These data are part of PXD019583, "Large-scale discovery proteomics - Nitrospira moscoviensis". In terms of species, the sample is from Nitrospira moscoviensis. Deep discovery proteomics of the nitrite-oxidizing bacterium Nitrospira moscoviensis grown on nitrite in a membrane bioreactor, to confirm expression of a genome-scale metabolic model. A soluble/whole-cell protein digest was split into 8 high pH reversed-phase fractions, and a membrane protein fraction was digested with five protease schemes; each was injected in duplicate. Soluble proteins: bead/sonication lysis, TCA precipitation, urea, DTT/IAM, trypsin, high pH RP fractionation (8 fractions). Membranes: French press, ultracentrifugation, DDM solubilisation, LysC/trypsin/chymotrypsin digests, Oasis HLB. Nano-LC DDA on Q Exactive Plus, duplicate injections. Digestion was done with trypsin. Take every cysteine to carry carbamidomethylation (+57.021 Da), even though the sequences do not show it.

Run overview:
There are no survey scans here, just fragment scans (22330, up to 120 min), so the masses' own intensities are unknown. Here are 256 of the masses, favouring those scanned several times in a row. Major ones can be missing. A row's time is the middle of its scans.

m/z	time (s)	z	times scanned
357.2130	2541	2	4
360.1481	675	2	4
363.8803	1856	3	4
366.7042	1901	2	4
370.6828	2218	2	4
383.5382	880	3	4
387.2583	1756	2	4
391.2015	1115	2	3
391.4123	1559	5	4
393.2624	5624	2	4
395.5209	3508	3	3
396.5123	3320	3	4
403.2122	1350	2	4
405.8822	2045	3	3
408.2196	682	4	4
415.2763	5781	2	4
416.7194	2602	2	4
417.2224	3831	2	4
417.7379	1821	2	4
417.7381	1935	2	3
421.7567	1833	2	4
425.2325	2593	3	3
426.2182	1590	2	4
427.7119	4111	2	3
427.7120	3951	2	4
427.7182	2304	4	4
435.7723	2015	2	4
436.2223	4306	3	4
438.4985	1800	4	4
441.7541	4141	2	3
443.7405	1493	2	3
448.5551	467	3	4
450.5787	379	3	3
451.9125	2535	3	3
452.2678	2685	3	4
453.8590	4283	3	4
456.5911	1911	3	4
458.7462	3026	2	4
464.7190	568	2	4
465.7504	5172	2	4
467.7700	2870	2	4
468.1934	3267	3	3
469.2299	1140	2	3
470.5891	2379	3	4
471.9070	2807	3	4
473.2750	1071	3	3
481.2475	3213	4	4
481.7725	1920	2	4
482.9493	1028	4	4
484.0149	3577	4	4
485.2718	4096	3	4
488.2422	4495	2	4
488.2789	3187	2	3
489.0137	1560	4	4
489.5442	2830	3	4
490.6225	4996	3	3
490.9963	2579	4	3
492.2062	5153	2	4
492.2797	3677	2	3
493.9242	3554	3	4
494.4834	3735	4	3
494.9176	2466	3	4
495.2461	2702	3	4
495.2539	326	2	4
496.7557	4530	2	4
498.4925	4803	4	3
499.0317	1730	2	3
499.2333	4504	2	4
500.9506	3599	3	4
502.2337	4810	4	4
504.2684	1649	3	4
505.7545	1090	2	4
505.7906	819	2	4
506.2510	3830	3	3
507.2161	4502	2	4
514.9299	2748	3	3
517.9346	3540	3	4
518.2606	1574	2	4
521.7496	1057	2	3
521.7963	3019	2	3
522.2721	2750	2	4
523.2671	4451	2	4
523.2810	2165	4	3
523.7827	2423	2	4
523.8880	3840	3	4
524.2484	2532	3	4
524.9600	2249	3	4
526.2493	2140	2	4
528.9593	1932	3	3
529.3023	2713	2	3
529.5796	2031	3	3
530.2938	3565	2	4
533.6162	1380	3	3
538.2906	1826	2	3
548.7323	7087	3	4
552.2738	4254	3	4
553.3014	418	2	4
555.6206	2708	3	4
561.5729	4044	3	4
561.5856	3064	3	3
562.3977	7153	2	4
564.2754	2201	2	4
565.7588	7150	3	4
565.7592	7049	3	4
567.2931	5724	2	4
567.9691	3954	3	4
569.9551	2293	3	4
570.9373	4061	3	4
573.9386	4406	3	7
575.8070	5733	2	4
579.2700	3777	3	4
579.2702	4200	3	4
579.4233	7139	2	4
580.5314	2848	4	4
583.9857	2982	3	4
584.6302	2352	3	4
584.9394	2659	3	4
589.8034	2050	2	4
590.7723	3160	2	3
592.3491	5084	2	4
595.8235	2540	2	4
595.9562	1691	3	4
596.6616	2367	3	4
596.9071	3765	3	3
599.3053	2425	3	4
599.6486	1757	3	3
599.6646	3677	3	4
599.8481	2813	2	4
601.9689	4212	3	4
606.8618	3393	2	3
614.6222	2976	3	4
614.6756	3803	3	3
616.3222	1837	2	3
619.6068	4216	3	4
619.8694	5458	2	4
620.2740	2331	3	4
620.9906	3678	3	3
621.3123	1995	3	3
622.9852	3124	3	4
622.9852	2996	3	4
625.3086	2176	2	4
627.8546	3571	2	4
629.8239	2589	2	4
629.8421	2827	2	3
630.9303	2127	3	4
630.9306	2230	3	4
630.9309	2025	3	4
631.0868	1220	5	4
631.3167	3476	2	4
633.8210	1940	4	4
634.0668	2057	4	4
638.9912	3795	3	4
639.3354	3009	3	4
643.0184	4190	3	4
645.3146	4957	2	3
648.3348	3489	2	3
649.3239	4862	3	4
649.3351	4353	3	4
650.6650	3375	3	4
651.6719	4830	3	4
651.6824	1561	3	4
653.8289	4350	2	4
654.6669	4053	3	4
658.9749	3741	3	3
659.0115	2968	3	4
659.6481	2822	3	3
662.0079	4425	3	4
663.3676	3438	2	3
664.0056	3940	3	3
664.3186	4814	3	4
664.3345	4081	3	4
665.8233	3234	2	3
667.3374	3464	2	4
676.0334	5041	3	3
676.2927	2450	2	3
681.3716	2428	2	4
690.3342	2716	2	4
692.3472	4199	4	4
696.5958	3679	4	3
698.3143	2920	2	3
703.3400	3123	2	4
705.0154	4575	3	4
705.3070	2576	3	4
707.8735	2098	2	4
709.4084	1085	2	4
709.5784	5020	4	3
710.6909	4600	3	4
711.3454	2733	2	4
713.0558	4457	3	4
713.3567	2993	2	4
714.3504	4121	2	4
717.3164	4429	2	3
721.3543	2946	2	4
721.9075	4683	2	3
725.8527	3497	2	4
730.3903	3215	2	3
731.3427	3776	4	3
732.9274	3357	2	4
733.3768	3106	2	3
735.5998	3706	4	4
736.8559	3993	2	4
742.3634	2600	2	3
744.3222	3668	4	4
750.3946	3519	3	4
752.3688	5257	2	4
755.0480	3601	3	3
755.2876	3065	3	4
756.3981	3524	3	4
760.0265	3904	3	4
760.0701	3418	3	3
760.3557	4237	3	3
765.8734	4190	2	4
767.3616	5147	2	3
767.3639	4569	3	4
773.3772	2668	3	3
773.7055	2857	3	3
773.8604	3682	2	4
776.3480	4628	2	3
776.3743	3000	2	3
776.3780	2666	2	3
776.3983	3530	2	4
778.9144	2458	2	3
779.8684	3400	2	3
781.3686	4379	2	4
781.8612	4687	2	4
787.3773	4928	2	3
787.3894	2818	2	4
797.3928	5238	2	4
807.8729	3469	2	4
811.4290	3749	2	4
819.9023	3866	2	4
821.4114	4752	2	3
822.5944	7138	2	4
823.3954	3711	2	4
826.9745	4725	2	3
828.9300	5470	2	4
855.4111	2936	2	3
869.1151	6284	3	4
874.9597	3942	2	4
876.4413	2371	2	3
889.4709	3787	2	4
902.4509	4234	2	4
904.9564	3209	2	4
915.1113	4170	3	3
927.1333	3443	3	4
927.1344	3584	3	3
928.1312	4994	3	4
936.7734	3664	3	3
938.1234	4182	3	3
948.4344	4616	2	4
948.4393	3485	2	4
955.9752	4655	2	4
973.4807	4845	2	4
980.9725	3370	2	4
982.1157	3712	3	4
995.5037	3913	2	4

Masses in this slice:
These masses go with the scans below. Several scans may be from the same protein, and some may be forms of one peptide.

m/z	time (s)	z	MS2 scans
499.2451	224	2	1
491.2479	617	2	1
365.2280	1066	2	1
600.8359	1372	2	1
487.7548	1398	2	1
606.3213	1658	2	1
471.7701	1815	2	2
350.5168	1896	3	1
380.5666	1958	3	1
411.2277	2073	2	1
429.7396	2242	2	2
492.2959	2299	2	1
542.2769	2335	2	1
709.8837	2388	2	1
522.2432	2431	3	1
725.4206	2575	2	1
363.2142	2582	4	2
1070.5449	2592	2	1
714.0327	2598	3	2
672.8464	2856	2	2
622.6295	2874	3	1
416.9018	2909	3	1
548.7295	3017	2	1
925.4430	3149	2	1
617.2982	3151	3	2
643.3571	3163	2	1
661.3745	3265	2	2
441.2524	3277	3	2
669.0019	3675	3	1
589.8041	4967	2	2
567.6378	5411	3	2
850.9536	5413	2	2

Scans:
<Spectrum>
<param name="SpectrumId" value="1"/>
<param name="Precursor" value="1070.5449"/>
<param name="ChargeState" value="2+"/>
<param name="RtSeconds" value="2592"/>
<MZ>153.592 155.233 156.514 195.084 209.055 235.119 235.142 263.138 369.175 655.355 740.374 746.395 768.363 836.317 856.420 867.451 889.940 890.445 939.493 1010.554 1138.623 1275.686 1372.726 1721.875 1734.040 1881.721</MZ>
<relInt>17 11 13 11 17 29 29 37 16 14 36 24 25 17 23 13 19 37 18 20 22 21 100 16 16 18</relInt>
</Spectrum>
Top hit: VYVGPDHPHQAQRPEPISL
P(correct): 99%
Other candidates: n/a
Peak identities: 655.355 y6; 1010.554 y9; 1138.623 y10; 1275.686 y11; 1372.726 y12; 1721.875 y15; 889.940 y16(2+); 939.493 y17(2+); 263.138 b2; 768.363 b7; 856.420 b15(2+); 746.395 y13-H2O(2+); 235.142 a2; 740.374 a7; 235.119 int HP; 369.175 int VGPD; 890.445 y16(2+) iso1

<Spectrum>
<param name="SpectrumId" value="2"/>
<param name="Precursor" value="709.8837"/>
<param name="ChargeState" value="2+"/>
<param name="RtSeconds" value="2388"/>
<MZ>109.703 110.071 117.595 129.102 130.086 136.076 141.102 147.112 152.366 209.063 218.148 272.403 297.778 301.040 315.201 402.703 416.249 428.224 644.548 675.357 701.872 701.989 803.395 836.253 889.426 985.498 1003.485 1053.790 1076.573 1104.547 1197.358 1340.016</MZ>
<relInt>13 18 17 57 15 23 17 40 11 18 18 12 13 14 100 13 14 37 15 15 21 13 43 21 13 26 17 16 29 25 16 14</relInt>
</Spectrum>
Top hit: RVGDFVEVTTPAK
P(correct): 99%
Other candidates: n/a
Peak identities: 147.112 y1; 218.148 y2; 315.201 y3; 416.249 y4; 428.224 b4; 803.395 b7; 129.102 y1-H2O; 130.086 y1-NH3; 985.498 b9-H2O

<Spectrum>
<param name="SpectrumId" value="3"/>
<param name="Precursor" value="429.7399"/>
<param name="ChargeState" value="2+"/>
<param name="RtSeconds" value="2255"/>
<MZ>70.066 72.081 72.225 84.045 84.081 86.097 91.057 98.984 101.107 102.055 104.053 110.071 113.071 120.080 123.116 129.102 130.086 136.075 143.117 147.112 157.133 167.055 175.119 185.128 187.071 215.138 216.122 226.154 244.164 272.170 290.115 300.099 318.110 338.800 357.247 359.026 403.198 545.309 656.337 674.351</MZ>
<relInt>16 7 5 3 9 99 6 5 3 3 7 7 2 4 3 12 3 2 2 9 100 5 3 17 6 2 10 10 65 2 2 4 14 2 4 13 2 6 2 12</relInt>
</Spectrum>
Top hit: AIEGMLPK
P(correct): 99%
Other candidates: n/a
Peak identities: 147.112 y1; 244.164 y2; 357.247 y3; 545.309 y5; 674.351 y6; 185.128 b2; 129.102 y1-H2O; 130.086 y1-NH3; 226.154 y2-H2O; 656.337 y6-H2O; 157.133 a2; 187.071 int EG; 300.099 int EGM-H2O; 318.110 int EGM; 70.066 immonium P; 84.045 immonium E-H2O; 84.081 immonium K-NH3; 86.097 immonium L/I; 101.107 immonium K; 102.055 immonium E; 104.053 immonium M

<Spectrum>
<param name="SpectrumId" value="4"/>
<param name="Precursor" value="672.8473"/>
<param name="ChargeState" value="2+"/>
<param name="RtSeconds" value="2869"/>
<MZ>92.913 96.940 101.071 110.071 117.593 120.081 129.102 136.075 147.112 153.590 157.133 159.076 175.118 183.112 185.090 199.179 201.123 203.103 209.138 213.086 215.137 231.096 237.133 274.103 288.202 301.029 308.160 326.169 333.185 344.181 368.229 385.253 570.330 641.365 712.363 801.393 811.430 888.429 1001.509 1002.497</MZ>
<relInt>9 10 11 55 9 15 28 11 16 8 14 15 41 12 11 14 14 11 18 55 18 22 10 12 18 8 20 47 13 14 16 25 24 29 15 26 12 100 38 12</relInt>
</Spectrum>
Top hit: ETLLSCAGQPIR
P(correct): 99%
Other candidates: n/a
Peak identities: 175.118 y1; 288.202 y2; 385.253 y3; 570.330 y5; 641.365 y6; 801.393 y7; 888.429 y8; 1001.509 y9; 231.096 b2; 344.181 b3; 368.229 y3-NH3; 213.086 b2-H2O; 326.169 b3-H2O; 203.103 a2; 183.112 int LS-H2O; 201.123 int LS; 215.137 int TL; 101.071 immonium Q

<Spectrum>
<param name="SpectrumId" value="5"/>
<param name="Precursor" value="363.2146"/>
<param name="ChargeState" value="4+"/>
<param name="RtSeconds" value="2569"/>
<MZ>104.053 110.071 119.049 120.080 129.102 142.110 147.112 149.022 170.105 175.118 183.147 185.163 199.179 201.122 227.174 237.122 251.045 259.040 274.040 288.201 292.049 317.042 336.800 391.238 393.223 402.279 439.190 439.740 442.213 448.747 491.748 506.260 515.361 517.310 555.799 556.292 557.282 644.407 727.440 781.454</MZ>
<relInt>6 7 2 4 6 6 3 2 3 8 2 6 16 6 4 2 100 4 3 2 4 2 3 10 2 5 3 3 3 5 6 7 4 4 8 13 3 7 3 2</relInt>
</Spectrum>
Top hit: LLIVDDHELVRK
P(correct): 99%
Other candidates: n/a
Peak identities: 147.112 y1; 402.279 y3; 515.361 y4; 644.407 y5; 781.454 y6; 391.238 y6(2+); 448.747 y7(2+); 506.260 y8(2+); 555.799 y9(2+); 227.174 b2; 129.102 y1-H2O; 439.740 y7-H2O(2+); 199.179 a2; 110.071 immonium H

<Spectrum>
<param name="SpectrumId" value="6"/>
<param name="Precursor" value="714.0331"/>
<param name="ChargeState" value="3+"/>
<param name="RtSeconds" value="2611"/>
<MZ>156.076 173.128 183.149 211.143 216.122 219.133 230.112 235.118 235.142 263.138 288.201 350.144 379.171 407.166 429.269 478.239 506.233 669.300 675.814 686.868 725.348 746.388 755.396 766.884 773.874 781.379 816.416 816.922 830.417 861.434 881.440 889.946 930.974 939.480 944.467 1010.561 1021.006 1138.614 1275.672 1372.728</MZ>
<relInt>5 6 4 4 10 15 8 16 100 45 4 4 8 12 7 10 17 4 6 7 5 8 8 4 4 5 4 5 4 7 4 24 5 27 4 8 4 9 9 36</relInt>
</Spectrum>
The same neutral mass as scan 1, at another charge and at about the same time. Recurring here: that scan's b2, y9, y10, y11, y12, y16(2+) and y17(2+).
Top hit: VYVGPDHPHQAQRPEPISL
P(correct): 99%
Other candidates: n/a
Peak identities: 219.133 y2; 429.269 y4; 1010.561 y9; 1138.614 y10; 1275.672 y11; 1372.728 y12; 686.868 y12(2+); 755.396 y13(2+); 861.434 y15(2+); 889.946 y16(2+); 939.480 y17(2+); 1021.006 y18(2+); 263.138 b2; 746.388 y13-H2O(2+); 881.440 y16-NH3(2+); 930.974 y17-NH3(2+); 235.142 a2; 183.149 int PI-CO; 211.143 int PI; 235.118 int HP; 350.144 int PDH; 407.166 int GPDH

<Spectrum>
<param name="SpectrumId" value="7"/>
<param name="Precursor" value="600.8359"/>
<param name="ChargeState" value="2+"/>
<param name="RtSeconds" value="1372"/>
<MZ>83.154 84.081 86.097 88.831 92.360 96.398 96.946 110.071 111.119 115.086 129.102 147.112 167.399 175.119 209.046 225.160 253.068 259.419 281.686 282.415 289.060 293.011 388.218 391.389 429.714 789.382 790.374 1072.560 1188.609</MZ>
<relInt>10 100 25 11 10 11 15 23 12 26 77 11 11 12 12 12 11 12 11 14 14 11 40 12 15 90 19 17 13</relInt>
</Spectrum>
Top hit: KLGLPSTGNASR
P(correct): 90%
Other candidates: n/a
Peak identities: 175.119 y1; 789.382 y8; 1072.560 y11; 225.160 b2-NH3; 84.081 immonium K-NH3; 86.097 immonium L/I

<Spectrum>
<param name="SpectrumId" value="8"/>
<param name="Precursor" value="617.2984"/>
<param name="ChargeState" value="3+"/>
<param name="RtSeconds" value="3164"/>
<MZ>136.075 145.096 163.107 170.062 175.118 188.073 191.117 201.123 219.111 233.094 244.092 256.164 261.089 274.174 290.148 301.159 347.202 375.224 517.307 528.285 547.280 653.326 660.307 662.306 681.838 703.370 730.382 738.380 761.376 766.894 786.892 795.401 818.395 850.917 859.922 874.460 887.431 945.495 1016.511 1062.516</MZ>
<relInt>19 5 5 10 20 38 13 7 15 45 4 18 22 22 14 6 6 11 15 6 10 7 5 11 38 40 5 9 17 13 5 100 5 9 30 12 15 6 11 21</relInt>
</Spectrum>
Top hit: MEGGLGSRPFDGEGLATR
P(correct): 99%
Other candidates: n/a
Peak identities: 175.118 y1; 347.202 y3; 517.307 y5; 703.370 y7; 818.395 y8; 1062.516 y10; 653.326 y12(2+); 681.838 y13(2+); 738.380 y14(2+); 766.894 y15(2+); 795.401 y16(2+); 859.922 y17(2+); 261.089 b2; 786.892 y16-NH3(2+); 850.917 y17-H2O(2+); 233.094 a2; 244.092 int EGG; 301.159 int GSR

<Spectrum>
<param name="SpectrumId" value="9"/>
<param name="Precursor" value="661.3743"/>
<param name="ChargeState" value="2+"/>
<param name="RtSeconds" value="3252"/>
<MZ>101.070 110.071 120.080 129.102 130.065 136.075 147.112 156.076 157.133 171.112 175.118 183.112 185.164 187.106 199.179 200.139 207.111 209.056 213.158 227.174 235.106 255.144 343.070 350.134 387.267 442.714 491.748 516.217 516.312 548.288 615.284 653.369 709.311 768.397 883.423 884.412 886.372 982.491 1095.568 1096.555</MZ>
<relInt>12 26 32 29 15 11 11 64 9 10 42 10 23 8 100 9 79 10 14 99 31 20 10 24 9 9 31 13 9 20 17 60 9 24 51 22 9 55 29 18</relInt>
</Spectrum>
Compared with scan 5, this peptide measures about 128.10 Da lighter. Recurring here: scan 5's b2. Shifted by that mass, divided by the ion's charge: scan 5's y4 to 387.267 (y3 here), y5 to 516.312 (y4 here), y6 to 653.369 (y5 here), y9(2+) to 491.748 (y8(2+) here).
Top hit: LLIVDDHELVR
P(correct): 99%
Other candidates: n/a
Peak identities: 175.118 y1; 387.267 y3; 516.312 y4; 653.369 y5; 768.397 y6; 883.423 y7; 982.491 y8; 491.748 y8(2+); 1095.568 y9; 548.288 y9(2+); 227.174 b2; 199.179 a2; 185.164 int IV-CO; 213.158 int IV; 110.071 immonium H

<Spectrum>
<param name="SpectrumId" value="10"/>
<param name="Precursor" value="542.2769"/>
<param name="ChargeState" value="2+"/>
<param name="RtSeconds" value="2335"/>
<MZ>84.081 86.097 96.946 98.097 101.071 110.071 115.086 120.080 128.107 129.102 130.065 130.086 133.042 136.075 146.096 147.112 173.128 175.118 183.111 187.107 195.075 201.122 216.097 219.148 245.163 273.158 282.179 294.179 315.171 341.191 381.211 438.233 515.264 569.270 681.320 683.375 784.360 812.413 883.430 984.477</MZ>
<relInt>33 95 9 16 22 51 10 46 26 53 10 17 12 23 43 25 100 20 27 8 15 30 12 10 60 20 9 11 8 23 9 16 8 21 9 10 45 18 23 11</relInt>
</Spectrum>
Top hit: VTVSQMGSFK
P(correct): 99%
Other candidates: n/a
Peak identities: 147.112 y1; 294.179 y2; 381.211 y3; 438.233 y4; 569.270 y5; 784.360 y7; 883.430 y8; 984.477 y9; 201.122 b2; 129.102 y1-H2O; 130.086 y1-NH3; 183.111 b2-H2O; 282.179 b3-H2O; 173.128 a2; 84.081 immonium K-NH3; 101.071 immonium Q; 120.080 immonium F

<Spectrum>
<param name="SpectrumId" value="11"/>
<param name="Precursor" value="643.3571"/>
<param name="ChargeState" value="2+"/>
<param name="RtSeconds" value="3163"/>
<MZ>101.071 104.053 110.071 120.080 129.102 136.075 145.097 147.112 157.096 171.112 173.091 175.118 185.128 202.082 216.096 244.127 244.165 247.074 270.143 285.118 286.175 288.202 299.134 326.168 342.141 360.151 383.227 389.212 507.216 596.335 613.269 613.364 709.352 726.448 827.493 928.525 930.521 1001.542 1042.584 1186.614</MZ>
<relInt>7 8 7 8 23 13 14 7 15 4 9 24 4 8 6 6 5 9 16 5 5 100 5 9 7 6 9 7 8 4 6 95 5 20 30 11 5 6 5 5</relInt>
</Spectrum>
Top hit: VGSNTTIPLDLR
P(correct): 99%
Other candidates: n/a
Peak identities: 175.118 y1; 288.202 y2; 613.364 y5; 726.448 y6; 827.493 y7; 1042.584 y9; 157.096 b2; 244.127 b3; 596.335 y5-NH3; 129.102 a2; 202.082 int SN; 216.096 int NT; 326.168 int PLD; 360.151 int GSNT

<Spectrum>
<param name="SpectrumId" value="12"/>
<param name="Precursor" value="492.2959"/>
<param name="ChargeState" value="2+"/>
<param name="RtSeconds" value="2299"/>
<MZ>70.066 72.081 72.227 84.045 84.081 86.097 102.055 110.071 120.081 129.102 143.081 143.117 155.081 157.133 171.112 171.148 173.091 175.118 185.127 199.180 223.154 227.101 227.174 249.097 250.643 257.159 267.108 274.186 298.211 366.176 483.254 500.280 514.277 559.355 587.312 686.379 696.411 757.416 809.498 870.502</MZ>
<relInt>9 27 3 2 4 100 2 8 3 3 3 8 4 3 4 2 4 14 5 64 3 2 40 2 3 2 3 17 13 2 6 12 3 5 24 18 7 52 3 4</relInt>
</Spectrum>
Top hit: LLAVSPEVR
P(correct): 99%
Other candidates: n/a
Peak identities: 175.118 y1; 274.186 y2; 500.280 y4; 250.643 y4(2+); 587.312 y5; 686.379 y6; 757.416 y7; 870.502 y8; 227.174 b2; 298.211 b3; 257.159 y2-NH3; 483.254 y4-NH3; 199.180 a2; 143.117 int AV-CO; 157.133 int LA-CO; 171.112 int AV; 185.127 int LA; 227.101 int PE; 70.066 immonium P; 72.081 immonium V; 84.045 immonium E-H2O; 86.097 immonium L/I; 102.055 immonium E

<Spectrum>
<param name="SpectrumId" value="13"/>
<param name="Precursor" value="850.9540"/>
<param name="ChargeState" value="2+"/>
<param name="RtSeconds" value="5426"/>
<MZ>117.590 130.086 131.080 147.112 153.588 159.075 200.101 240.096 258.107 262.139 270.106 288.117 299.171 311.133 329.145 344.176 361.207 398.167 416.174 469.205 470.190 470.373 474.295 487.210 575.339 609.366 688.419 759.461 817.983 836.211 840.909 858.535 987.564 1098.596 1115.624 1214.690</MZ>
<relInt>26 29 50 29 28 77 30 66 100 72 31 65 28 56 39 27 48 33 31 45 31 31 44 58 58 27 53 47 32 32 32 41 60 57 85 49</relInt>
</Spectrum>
Top hit: SAEQAVQEVALTLVDK
P(correct): 99%
Other candidates: n/a
Peak identities: 147.112 y1; 262.139 y2; 361.207 y3; 474.295 y4; 575.339 y5; 688.419 y6; 759.461 y7; 858.535 y8; 987.564 y9; 1115.624 y10; 1214.690 y11; 159.075 b2; 288.117 b3; 416.174 b4; 487.210 b5; 130.086 y1-NH3; 344.176 y3-NH3; 1098.596 y10-NH3; 270.106 b3-H2O; 398.167 b4-H2O; 469.205 b5-H2O; 470.190 b5-NH3; 131.080 a2; 200.101 int QA; 240.096 int EQ-H2O; 258.107 int EQ; 299.171 int QAV; 311.133 int AEQ-H2O; 329.145 int AEQ

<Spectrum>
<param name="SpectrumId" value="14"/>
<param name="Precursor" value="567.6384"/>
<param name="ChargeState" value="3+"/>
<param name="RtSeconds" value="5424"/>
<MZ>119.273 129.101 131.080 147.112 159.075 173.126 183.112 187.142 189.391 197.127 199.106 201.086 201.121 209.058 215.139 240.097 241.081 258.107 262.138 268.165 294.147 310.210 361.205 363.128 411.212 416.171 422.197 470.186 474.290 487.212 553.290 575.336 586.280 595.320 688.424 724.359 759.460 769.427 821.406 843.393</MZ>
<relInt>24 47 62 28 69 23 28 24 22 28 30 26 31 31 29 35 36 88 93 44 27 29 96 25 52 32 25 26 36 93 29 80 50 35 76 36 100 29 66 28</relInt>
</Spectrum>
Same neutral mass as scan 13, in a different charge state and at about the same time. Recurring here: scan 13's b5, y1, y2, y3, y4, y5, y6 and y7.
Top hit: SAEQAVQEVALTLVDK
P(correct): 99%
Other candidates: n/a
Peak identities: 147.112 y1; 262.138 y2; 361.205 y3; 474.290 y4; 575.336 y5; 688.424 y6; 759.460 y7; 159.075 b2; 416.171 b4; 487.212 b5; 586.280 b6; 129.101 y1-H2O; 470.186 b5-NH3; 131.080 a2; 187.142 int LT-CO; 197.127 int LT-H2O; 201.086 int AE; 215.139 int LT; 240.097 int EQ-H2O; 258.107 int EQ

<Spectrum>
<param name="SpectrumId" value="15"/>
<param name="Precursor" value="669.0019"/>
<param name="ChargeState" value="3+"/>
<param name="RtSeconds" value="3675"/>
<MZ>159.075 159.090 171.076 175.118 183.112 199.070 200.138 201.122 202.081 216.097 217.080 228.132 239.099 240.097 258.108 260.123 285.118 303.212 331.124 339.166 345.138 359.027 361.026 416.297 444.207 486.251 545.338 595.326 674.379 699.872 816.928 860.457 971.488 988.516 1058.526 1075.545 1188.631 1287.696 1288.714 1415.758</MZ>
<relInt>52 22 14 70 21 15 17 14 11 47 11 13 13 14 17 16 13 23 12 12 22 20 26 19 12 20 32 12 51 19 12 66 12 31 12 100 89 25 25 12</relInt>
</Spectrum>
Top hit: SATNSEQVLSQWEEIKR
P(correct): 99%
Other candidates: n/a
Peak identities: 175.118 y1; 303.212 y2; 416.297 y3; 545.338 y4; 674.379 y5; 860.457 y6; 988.516 y7; 1075.545 y8; 1188.631 y9; 1287.696 y10; 1415.758 y11; 159.075 b2; 260.123 b3; 200.138 y3-NH3(2+); 971.488 y7-NH3; 486.251 y7-NH3(2+); 1058.526 y8-NH3; 699.872 y11-NH3(2+); 183.112 int LS-H2O; 199.070 int SE-H2O; 201.122 int LS; 202.081 int NS; 216.097 int TN; 217.080 int SE; 228.132 int QV; 240.097 int EQ-H2O; 258.108 int EQ; 331.124 int NSE; 345.138 int SEQ; 444.207 int SEQV; 159.090 immonium W

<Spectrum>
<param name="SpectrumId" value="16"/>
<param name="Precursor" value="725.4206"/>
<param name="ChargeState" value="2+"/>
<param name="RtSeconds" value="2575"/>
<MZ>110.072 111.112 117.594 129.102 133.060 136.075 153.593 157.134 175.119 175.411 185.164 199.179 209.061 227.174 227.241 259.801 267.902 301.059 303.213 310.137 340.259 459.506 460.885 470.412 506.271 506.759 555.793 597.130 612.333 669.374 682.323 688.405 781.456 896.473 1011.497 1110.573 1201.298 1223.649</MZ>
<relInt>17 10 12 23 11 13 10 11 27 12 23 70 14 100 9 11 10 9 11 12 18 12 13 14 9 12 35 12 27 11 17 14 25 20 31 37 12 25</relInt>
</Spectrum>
Same neutral mass as scan 5, at another charge and at about the same time. Recurring here: that scan's b2, y6, y8(2+) and y9(2+).
Top hit: LLIVDDHELVRK
P(correct): 90%
Other candidates: n/a
Peak identities: 303.213 y2; 781.456 y6; 896.473 y7; 1011.497 y8; 506.271 y8(2+); 1110.573 y9; 555.793 y9(2+); 1223.649 y10; 612.333 y10(2+); 227.174 b2; 340.259 b3; 669.374 b6; 129.102 y1-H2O; 199.179 a2; 110.072 immonium H

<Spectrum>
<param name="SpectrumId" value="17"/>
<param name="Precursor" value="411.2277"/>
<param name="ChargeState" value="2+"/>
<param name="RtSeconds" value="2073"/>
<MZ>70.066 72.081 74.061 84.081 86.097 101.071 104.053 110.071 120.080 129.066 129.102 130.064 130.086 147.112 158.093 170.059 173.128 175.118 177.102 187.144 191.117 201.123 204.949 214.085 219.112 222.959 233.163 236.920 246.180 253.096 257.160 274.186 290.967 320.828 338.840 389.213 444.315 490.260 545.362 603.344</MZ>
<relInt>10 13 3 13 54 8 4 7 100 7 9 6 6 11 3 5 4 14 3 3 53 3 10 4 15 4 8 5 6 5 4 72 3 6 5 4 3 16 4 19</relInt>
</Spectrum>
Top hit: AFITDVR
P(correct): 99%
Other candidates: n/a
Peak identities: 175.118 y1; 274.186 y2; 389.213 y3; 490.260 y4; 603.344 y5; 219.112 b2; 158.093 y1-NH3; 257.160 y2-NH3; 191.117 a2; 72.081 immonium V; 74.061 immonium T; 86.097 immonium L/I; 120.080 immonium F

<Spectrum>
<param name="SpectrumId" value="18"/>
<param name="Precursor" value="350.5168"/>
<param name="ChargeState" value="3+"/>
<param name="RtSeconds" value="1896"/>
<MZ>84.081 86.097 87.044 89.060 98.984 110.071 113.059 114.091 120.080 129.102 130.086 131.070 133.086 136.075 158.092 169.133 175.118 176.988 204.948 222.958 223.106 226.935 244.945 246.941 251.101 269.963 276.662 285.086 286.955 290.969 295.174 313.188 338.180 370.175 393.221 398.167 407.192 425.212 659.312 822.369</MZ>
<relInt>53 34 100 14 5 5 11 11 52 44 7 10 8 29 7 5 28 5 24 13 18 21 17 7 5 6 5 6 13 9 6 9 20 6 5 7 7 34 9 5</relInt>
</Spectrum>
Top hit: VKYSFSYR
P(correct): 99%
Other candidates: n/a
Peak identities: 175.118 y1; 338.180 y2; 425.212 y3; 659.312 y5; 822.369 y6; 158.092 y1-NH3; 398.167 int YSF; 84.081 immonium K-NH3; 120.080 immonium F; 136.075 immonium Y

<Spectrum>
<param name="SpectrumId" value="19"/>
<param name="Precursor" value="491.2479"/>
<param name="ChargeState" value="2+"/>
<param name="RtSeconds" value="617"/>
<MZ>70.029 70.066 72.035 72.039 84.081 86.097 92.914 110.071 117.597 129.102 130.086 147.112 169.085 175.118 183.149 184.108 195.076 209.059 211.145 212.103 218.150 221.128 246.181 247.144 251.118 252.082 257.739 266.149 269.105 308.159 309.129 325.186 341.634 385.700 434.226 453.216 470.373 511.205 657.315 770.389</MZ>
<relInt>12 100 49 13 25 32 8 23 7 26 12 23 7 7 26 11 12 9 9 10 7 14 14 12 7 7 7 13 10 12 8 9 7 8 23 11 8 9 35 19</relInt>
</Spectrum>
Top hit: NPLGNHMAK
P(correct): 99%
Other candidates: n/a
Peak identities: 147.112 y1; 218.150 y2; 657.315 y6; 770.389 y7; 385.700 y7(2+); 434.226 y8(2+); 212.103 b2; 325.186 b3; 129.102 y1-H2O; 130.086 y1-NH3; 195.076 b2-NH3; 308.159 b3-NH3; 184.108 a2; 183.149 int PL-CO; 211.145 int PL; 269.105 int HM; 309.129 int GNH; 70.066 immonium P; 84.081 immonium K-NH3; 86.097 immonium L/I; 110.071 immonium H

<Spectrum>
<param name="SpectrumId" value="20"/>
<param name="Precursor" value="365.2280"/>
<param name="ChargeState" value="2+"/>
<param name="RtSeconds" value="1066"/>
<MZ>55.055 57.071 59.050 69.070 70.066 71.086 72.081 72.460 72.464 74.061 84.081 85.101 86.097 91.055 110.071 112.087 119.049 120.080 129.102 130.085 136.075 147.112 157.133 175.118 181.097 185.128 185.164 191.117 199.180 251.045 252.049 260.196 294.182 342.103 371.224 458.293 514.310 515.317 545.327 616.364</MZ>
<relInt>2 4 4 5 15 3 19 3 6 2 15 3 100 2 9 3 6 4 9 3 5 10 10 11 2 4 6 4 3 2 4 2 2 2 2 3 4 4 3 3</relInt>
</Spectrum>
Top hit: IASPTLK
P(correct): 98%
Other candidates: n/a
Peak identities: 147.112 y1; 260.196 y2; 458.293 y4; 545.327 y5; 616.364 y6; 185.128 b2; 129.102 y1-H2O; 130.085 y1-NH3; 157.133 a2; 70.066 immonium P; 74.061 immonium T; 84.081 immonium K-NH3; 86.097 immonium L/I

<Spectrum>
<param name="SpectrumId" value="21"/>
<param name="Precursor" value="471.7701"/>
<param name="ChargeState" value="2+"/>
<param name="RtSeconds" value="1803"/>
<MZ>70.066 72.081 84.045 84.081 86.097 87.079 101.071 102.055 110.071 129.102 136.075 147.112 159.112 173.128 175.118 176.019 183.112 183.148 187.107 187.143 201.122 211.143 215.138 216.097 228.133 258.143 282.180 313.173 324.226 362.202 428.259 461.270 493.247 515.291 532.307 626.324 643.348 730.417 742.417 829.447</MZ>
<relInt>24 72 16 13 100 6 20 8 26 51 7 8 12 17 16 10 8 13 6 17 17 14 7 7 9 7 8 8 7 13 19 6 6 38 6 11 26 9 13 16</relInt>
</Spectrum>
Top hit: ISVQSPVGR
P(correct): 99%
Other candidates: n/a
Peak identities: 175.118 y1; 428.259 y4; 515.291 y5; 643.348 y6; 742.417 y7; 829.447 y8; 201.122 b2; 626.324 y6-NH3; 313.173 y6-H2O(2+); 183.112 b2-H2O; 282.180 b3-H2O; 173.128 a2; 159.112 int SV-CO; 187.107 int SV; 216.097 int QS; 228.133 int VQ; 70.066 immonium P; 72.081 immonium V; 84.045 immonium Q-NH3; 86.097 immonium L/I; 101.071 immonium Q

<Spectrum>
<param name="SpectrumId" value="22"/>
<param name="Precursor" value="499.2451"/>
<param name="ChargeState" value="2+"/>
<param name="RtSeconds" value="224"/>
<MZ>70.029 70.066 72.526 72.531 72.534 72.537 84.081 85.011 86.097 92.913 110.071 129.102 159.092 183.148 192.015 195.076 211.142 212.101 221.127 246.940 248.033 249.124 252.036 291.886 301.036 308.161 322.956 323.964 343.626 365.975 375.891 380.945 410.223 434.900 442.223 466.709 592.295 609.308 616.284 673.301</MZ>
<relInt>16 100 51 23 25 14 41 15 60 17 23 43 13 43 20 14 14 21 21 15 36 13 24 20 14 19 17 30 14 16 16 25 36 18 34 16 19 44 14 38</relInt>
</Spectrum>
Relative to scan 19, the neutral mass is about 15.99 Da heavier. Shared peaks include that scan's b2. Moved by the same mass, divided by the ion's charge: scan 19's y6 to 673.301, y8(2+) to 442.223.
Top hit: NPLGNHM[Oxidation]AK
P(correct): 99%
Other candidates: n/a
Peak identities: 616.284 y5; 673.301 y6; 442.223 y8(2+); 212.101 b2; 129.102 y1-H2O; 609.308 y6-CH4SO; 195.076 b2-NH3; 308.161 b3-NH3; 70.066 immonium P; 84.081 immonium K-NH3; 86.097 immonium L/I; 110.071 immonium H

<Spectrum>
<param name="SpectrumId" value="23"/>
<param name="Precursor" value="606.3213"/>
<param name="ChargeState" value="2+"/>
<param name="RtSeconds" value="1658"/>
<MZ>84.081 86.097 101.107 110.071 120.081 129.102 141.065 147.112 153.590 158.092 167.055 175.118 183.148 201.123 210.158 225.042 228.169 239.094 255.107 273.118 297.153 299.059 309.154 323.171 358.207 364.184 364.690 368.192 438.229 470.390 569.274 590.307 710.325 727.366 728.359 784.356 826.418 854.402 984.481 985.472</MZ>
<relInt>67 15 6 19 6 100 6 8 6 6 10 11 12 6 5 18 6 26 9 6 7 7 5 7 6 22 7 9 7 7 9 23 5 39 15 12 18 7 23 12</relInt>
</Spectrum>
Against scan 10, the neutral mass is about 128.09 Da heavier. The peaks in common include scan 10's y1, y4, y5, y7 and y9.
Top hit: KVTVSQMGSFK
P(correct): 90%
Other candidates: n/a
Peak identities: 147.112 y1; 438.229 y4; 569.274 y5; 784.356 y7; 984.481 y9; 228.169 b2; 129.102 y1-H2O; 364.184 y3-NH3; 210.158 b2-H2O; 101.107 a1; 84.081 immonium K-NH3; 120.081 immonium F

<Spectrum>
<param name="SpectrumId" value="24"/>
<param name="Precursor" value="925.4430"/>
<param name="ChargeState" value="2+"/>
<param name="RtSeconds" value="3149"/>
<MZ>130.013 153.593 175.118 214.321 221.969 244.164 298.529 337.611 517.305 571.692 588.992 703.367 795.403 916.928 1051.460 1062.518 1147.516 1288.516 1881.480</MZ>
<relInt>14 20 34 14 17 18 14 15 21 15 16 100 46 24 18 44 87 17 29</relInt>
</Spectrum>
Same neutral mass as scan 8, at another charge and at about the same time. Recurring here: that scan's y1, y5, y7, y10 and y16(2+).
Top hit: MEGGLGSRPFDGEGLATR
P(correct): 90%
Other candidates: n/a
Peak identities: 175.118 y1; 517.305 y5; 703.367 y7; 1062.518 y10; 795.403 y16(2+); 1147.516 b11; 916.928 parent-NH3(2+)

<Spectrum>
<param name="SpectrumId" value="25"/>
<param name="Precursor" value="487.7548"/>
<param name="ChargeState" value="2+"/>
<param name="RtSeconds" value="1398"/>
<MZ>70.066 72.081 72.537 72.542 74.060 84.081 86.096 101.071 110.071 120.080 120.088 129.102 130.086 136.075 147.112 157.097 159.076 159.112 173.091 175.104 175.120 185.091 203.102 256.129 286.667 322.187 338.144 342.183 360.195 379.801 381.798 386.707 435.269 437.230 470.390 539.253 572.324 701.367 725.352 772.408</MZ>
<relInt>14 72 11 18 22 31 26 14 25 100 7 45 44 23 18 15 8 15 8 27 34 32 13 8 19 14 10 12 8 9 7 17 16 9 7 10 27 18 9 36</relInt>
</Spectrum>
Top hit: TTAEHLFR
P(correct): 99%
Other candidates: n/a
Peak identities: 175.120 y1; 322.187 y2; 435.269 y3; 572.324 y4; 286.667 y4(2+); 701.367 y5; 772.408 y6; 386.707 y6(2+); 437.230 y7(2+); 203.102 b2; 342.183 y5-H2O(2+); 185.091 b2-H2O; 256.129 b3-H2O; 74.060 a1; 175.104 a2; 173.091 int TA; 338.144 int AEH; 86.096 immonium L/I; 110.071 immonium H; 120.080 immonium F

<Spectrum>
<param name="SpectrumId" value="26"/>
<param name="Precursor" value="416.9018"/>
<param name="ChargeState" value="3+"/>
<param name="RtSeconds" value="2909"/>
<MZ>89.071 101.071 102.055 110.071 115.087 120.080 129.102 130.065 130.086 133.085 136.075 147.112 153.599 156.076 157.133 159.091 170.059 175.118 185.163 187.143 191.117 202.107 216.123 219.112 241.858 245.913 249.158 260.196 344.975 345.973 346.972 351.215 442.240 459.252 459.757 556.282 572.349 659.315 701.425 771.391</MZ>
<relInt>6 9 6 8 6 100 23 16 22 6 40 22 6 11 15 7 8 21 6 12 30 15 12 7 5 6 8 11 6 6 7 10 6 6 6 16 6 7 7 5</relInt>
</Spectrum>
Top hit: AFITDVRGELK
P(correct): 99%
Other candidates: n/a
Peak identities: 147.112 y1; 260.196 y2; 701.425 y6; 351.215 y6(2+); 459.252 y8(2+); 219.112 b2; 129.102 y1-H2O; 130.086 y1-NH3; 191.117 a2; 442.240 int VRGE; 102.055 immonium E; 120.080 immonium F; 459.757 y8(2+) iso1

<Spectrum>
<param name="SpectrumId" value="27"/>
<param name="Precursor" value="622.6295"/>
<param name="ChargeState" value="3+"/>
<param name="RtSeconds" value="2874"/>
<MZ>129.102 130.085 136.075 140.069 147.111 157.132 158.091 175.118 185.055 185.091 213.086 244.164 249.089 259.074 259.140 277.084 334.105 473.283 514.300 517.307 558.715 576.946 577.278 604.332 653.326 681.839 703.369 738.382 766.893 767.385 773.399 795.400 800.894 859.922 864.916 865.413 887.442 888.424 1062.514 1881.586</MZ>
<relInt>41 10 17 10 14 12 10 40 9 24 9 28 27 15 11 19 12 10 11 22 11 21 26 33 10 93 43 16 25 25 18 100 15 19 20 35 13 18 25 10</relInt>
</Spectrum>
Relative to scan 8, this peptide measures about 15.99 Da heavier. Recurring here: scan 8's y7, y10, y12(2+), y13(2+), y14(2+), y15(2+), y16(2+) and y17(2+). Moved by the same mass: that scan's b2 to 277.084.
Top hit: M[Oxidation]EGGLGSRPFDGEGLATR
P(correct): 99%
Other candidates: n/a
Peak identities: 175.118 y1; 517.307 y5; 703.369 y7; 1062.514 y10; 653.326 y12(2+); 681.839 y13(2+); 738.382 y14(2+); 766.893 y15(2+); 795.400 y16(2+); 859.922 y17(2+); 277.084 b2; 334.105 b3; 158.091 y1-NH3; 259.140 y2-NH3; 213.086 b2-CH4SO; 259.074 b2-H2O; 249.089 a2

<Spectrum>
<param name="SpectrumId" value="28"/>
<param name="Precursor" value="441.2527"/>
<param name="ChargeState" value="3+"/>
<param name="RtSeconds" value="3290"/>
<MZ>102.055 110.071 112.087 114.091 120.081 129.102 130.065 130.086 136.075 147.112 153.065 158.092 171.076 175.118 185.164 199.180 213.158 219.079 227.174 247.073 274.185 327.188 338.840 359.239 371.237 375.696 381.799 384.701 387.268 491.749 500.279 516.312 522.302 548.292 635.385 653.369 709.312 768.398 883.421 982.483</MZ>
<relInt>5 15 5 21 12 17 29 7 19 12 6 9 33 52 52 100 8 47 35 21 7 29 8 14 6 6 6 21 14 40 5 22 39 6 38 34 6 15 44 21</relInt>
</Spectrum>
The same neutral mass as scan 9, at another charge. Recurring here: that scan's y3, y4, y5, y6, y7, y8, y8(2+) and y9(2+).
Top hit: LLIVDDHELVR
P(correct): 99%
Other candidates: n/a
Peak identities: 175.118 y1; 274.185 y2; 387.268 y3; 516.312 y4; 653.369 y5; 327.188 y5(2+); 768.398 y6; 384.701 y6(2+); 883.421 y7; 982.483 y8; 491.749 y8(2+); 548.292 y9(2+); 227.174 b2; 158.092 y1-NH3; 375.696 y6-H2O(2+); 199.180 a2; 185.164 int IV-CO; 213.158 int IV; 102.055 immonium E; 110.071 immonium H; 112.087 immonium R-NH3

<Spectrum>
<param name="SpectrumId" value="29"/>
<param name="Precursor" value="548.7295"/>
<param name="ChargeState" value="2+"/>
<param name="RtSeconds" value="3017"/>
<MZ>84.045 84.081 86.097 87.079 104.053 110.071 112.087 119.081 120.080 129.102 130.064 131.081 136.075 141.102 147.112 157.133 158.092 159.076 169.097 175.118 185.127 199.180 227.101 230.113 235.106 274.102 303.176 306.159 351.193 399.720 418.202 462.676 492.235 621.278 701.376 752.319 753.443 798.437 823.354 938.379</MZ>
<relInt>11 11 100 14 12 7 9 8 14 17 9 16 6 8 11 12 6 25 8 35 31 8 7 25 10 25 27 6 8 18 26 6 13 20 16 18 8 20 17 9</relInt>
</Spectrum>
Top hit: TGDAMEWMR
P(correct): 99%
Other candidates: n/a
Peak identities: 175.118 y1; 306.159 y2; 492.235 y3; 621.278 y4; 752.319 y5; 823.354 y6; 938.379 y7; 159.076 b2; 274.102 b3; 158.092 y1-NH3; 131.081 a2; 84.045 immonium E-H2O; 104.053 immonium M; 112.087 immonium R-NH3

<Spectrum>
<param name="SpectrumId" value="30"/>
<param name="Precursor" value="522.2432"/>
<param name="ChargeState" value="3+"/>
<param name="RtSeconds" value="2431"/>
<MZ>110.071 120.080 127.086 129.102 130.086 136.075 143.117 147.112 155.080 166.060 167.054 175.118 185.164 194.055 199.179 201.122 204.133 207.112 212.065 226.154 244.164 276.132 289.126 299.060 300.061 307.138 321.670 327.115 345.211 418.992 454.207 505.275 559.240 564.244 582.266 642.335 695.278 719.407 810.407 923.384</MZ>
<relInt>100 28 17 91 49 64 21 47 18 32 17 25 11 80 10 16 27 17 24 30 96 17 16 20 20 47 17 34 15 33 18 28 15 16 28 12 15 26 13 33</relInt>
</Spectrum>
Top hit: EYRDMVEHGPFGK
P(correct): 99%
Other candidates: n/a
Peak identities: 147.112 y1; 204.133 y2; 505.275 y5; 642.335 y6; 321.670 y6(2+); 564.244 b4; 695.278 b5; 923.384 b7; 559.240 b9(2+); 129.102 y1-H2O; 130.086 y1-NH3; 110.071 immonium H; 120.080 immonium F; 136.075 immonium Y

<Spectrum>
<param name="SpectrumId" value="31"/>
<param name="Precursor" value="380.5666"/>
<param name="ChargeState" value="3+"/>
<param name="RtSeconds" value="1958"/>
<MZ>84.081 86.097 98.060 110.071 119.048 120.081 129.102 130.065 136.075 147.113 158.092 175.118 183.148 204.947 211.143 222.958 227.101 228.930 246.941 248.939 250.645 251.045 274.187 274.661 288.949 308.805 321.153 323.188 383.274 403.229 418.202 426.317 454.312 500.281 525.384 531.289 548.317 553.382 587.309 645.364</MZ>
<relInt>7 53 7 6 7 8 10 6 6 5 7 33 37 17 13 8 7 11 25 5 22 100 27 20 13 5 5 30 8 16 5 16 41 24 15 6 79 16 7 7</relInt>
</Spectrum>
Compared with scan 12, the neutral mass is about 156.10 Da heavier. Recurring here: that scan's y1, y2, y4, y4(2+) and y5. Moved by the same mass: that scan's b2 to 383.274 (b3 here), b3 to 454.312 (b4 here).
Top hit: RLLAVSPEVR
P(correct): 99%
Other candidates: n/a
Peak identities: 175.118 y1; 274.187 y2; 403.229 y3; 500.281 y4; 250.645 y4(2+); 587.309 y5; 383.274 b3; 454.312 b4; 553.382 b5; 158.092 y1-NH3; 426.317 a4; 525.384 a5; 86.097 immonium L/I

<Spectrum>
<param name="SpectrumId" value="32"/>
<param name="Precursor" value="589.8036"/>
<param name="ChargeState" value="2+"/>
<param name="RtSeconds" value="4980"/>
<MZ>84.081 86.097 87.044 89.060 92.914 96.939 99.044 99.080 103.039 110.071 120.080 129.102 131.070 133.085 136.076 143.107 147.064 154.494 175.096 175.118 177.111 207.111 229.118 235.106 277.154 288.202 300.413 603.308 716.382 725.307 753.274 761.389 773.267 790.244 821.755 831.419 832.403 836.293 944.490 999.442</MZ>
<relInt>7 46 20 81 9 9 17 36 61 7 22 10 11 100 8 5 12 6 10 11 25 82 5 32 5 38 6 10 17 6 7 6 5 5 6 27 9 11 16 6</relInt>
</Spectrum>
Top hit: SFLDLEADLR
P(correct): 99%
Other candidates: n/a
Peak identities: 175.118 y1; 288.202 y2; 603.308 y5; 716.382 y6; 831.419 y7; 944.490 y8; 235.106 b2; 207.111 a2; 86.097 immonium L/I; 120.080 immonium F

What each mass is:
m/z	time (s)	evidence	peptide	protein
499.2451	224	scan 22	NPLGNHM[Oxidation]AK	rplM
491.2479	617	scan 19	NPLGNHMAK	rplM
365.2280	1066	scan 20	IASPTLK	pmbA
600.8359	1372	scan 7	KLGLPSTGNASR	pmbA
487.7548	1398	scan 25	TTAEHLFR	rplM
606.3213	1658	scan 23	KVTVSQMGSFK	forB
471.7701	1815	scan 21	ISVQSPVGR	greA
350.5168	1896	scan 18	VKYSFSYR	Putative Thioredoxin (A0A0K2GDI8)
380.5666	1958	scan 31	RLLAVSPEVR	devR
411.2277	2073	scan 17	AFITDVR	secE
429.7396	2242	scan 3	AIEGMLPK	rplM
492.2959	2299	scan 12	LLAVSPEVR	devR
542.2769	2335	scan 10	VTVSQMGSFK	forB
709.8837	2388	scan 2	RVGDFVEVTTPAK	greA
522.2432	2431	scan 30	EYRDMVEHGPFGK	forB
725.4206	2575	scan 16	LLIVDDHELVRK	devR
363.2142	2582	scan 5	LLIVDDHELVRK	devR
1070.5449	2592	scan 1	VYVGPDHPHQAQRPEPISL	rplM
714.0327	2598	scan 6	VYVGPDHPHQAQRPEPISL	rplM
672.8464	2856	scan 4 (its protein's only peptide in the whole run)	ETLLSCAGQPIR	Lipoprotein (A0A0K2GEN5) (rests on one peptide)
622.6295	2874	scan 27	M[Oxidation]EGGLGSRPFDGEGLATR	pmbA
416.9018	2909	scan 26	AFITDVRGELK	secE
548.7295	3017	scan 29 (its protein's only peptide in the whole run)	TGDAMEWMR	Putative O-methyltransferase, family 2 (A0A0K2GGH7) (rests on one peptide)
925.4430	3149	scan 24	MEGGLGSRPFDGEGLATR	pmbA
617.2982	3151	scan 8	MEGGLGSRPFDGEGLATR	pmbA
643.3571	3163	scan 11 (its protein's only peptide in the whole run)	VGSNTTIPLDLR	atoC (rests on one peptide)
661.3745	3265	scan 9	LLIVDDHELVR	devR
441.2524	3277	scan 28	LLIVDDHELVR	devR
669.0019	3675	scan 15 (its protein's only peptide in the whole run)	SATNSEQVLSQWEEIKR	mazG (rests on one peptide)
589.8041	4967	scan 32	SFLDLEADLR	devR
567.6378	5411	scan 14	SAEQAVQEVALTLVDK	TniQ domain-containing protein (A0A0K2G7H6)
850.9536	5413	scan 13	SAEQAVQEVALTLVDK	TniQ domain-containing protein (A0A0K2G7H6)

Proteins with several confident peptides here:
- Scans 1, 3, 6, 19, 22 and 25: 4 peptides of Large ribosomal subunit protein uL13 (rplM, A0A0K2GC42). These scans cover residues 87-94, 104-120 and 124-142 of its 142 residues.
- Scans 2 and 21: 2 peptides of Transcription elongation factor GreA (greA, A0A0K2GFI0). These scans cover residues 118-126 and 132-144 of its 158 residues.
- Scans 5, 9, 12, 16, 28, 31 and 32: 5 peptides of Transcriptional regulatory protein DevR (DosR) (devR, A0A0K2G7Q0). These scans cover residues 8-19, 23-32 and 72-81 of its 224 residues.
- Scans 7, 8, 20, 24 and 27: 3 peptides of Peptidase U62 (pmbA, A0A0K2GA68). These scans cover residues 299-316, 338-349 and 446-452 of its 461 residues.
- Scans 10, 23 and 30: 3 peptides of 2-oxoacid:ferredoxin oxidoreductase, beta subunit (forB, A0A0K2G8D4). These scans cover residues 19-42 of its 299 residues.
- Scans 17 and 26: 2 peptides of Protein translocase subunit SecE (secE, A0A0K2GAJ1). These scans cover residues 11-21 of its 64 residues.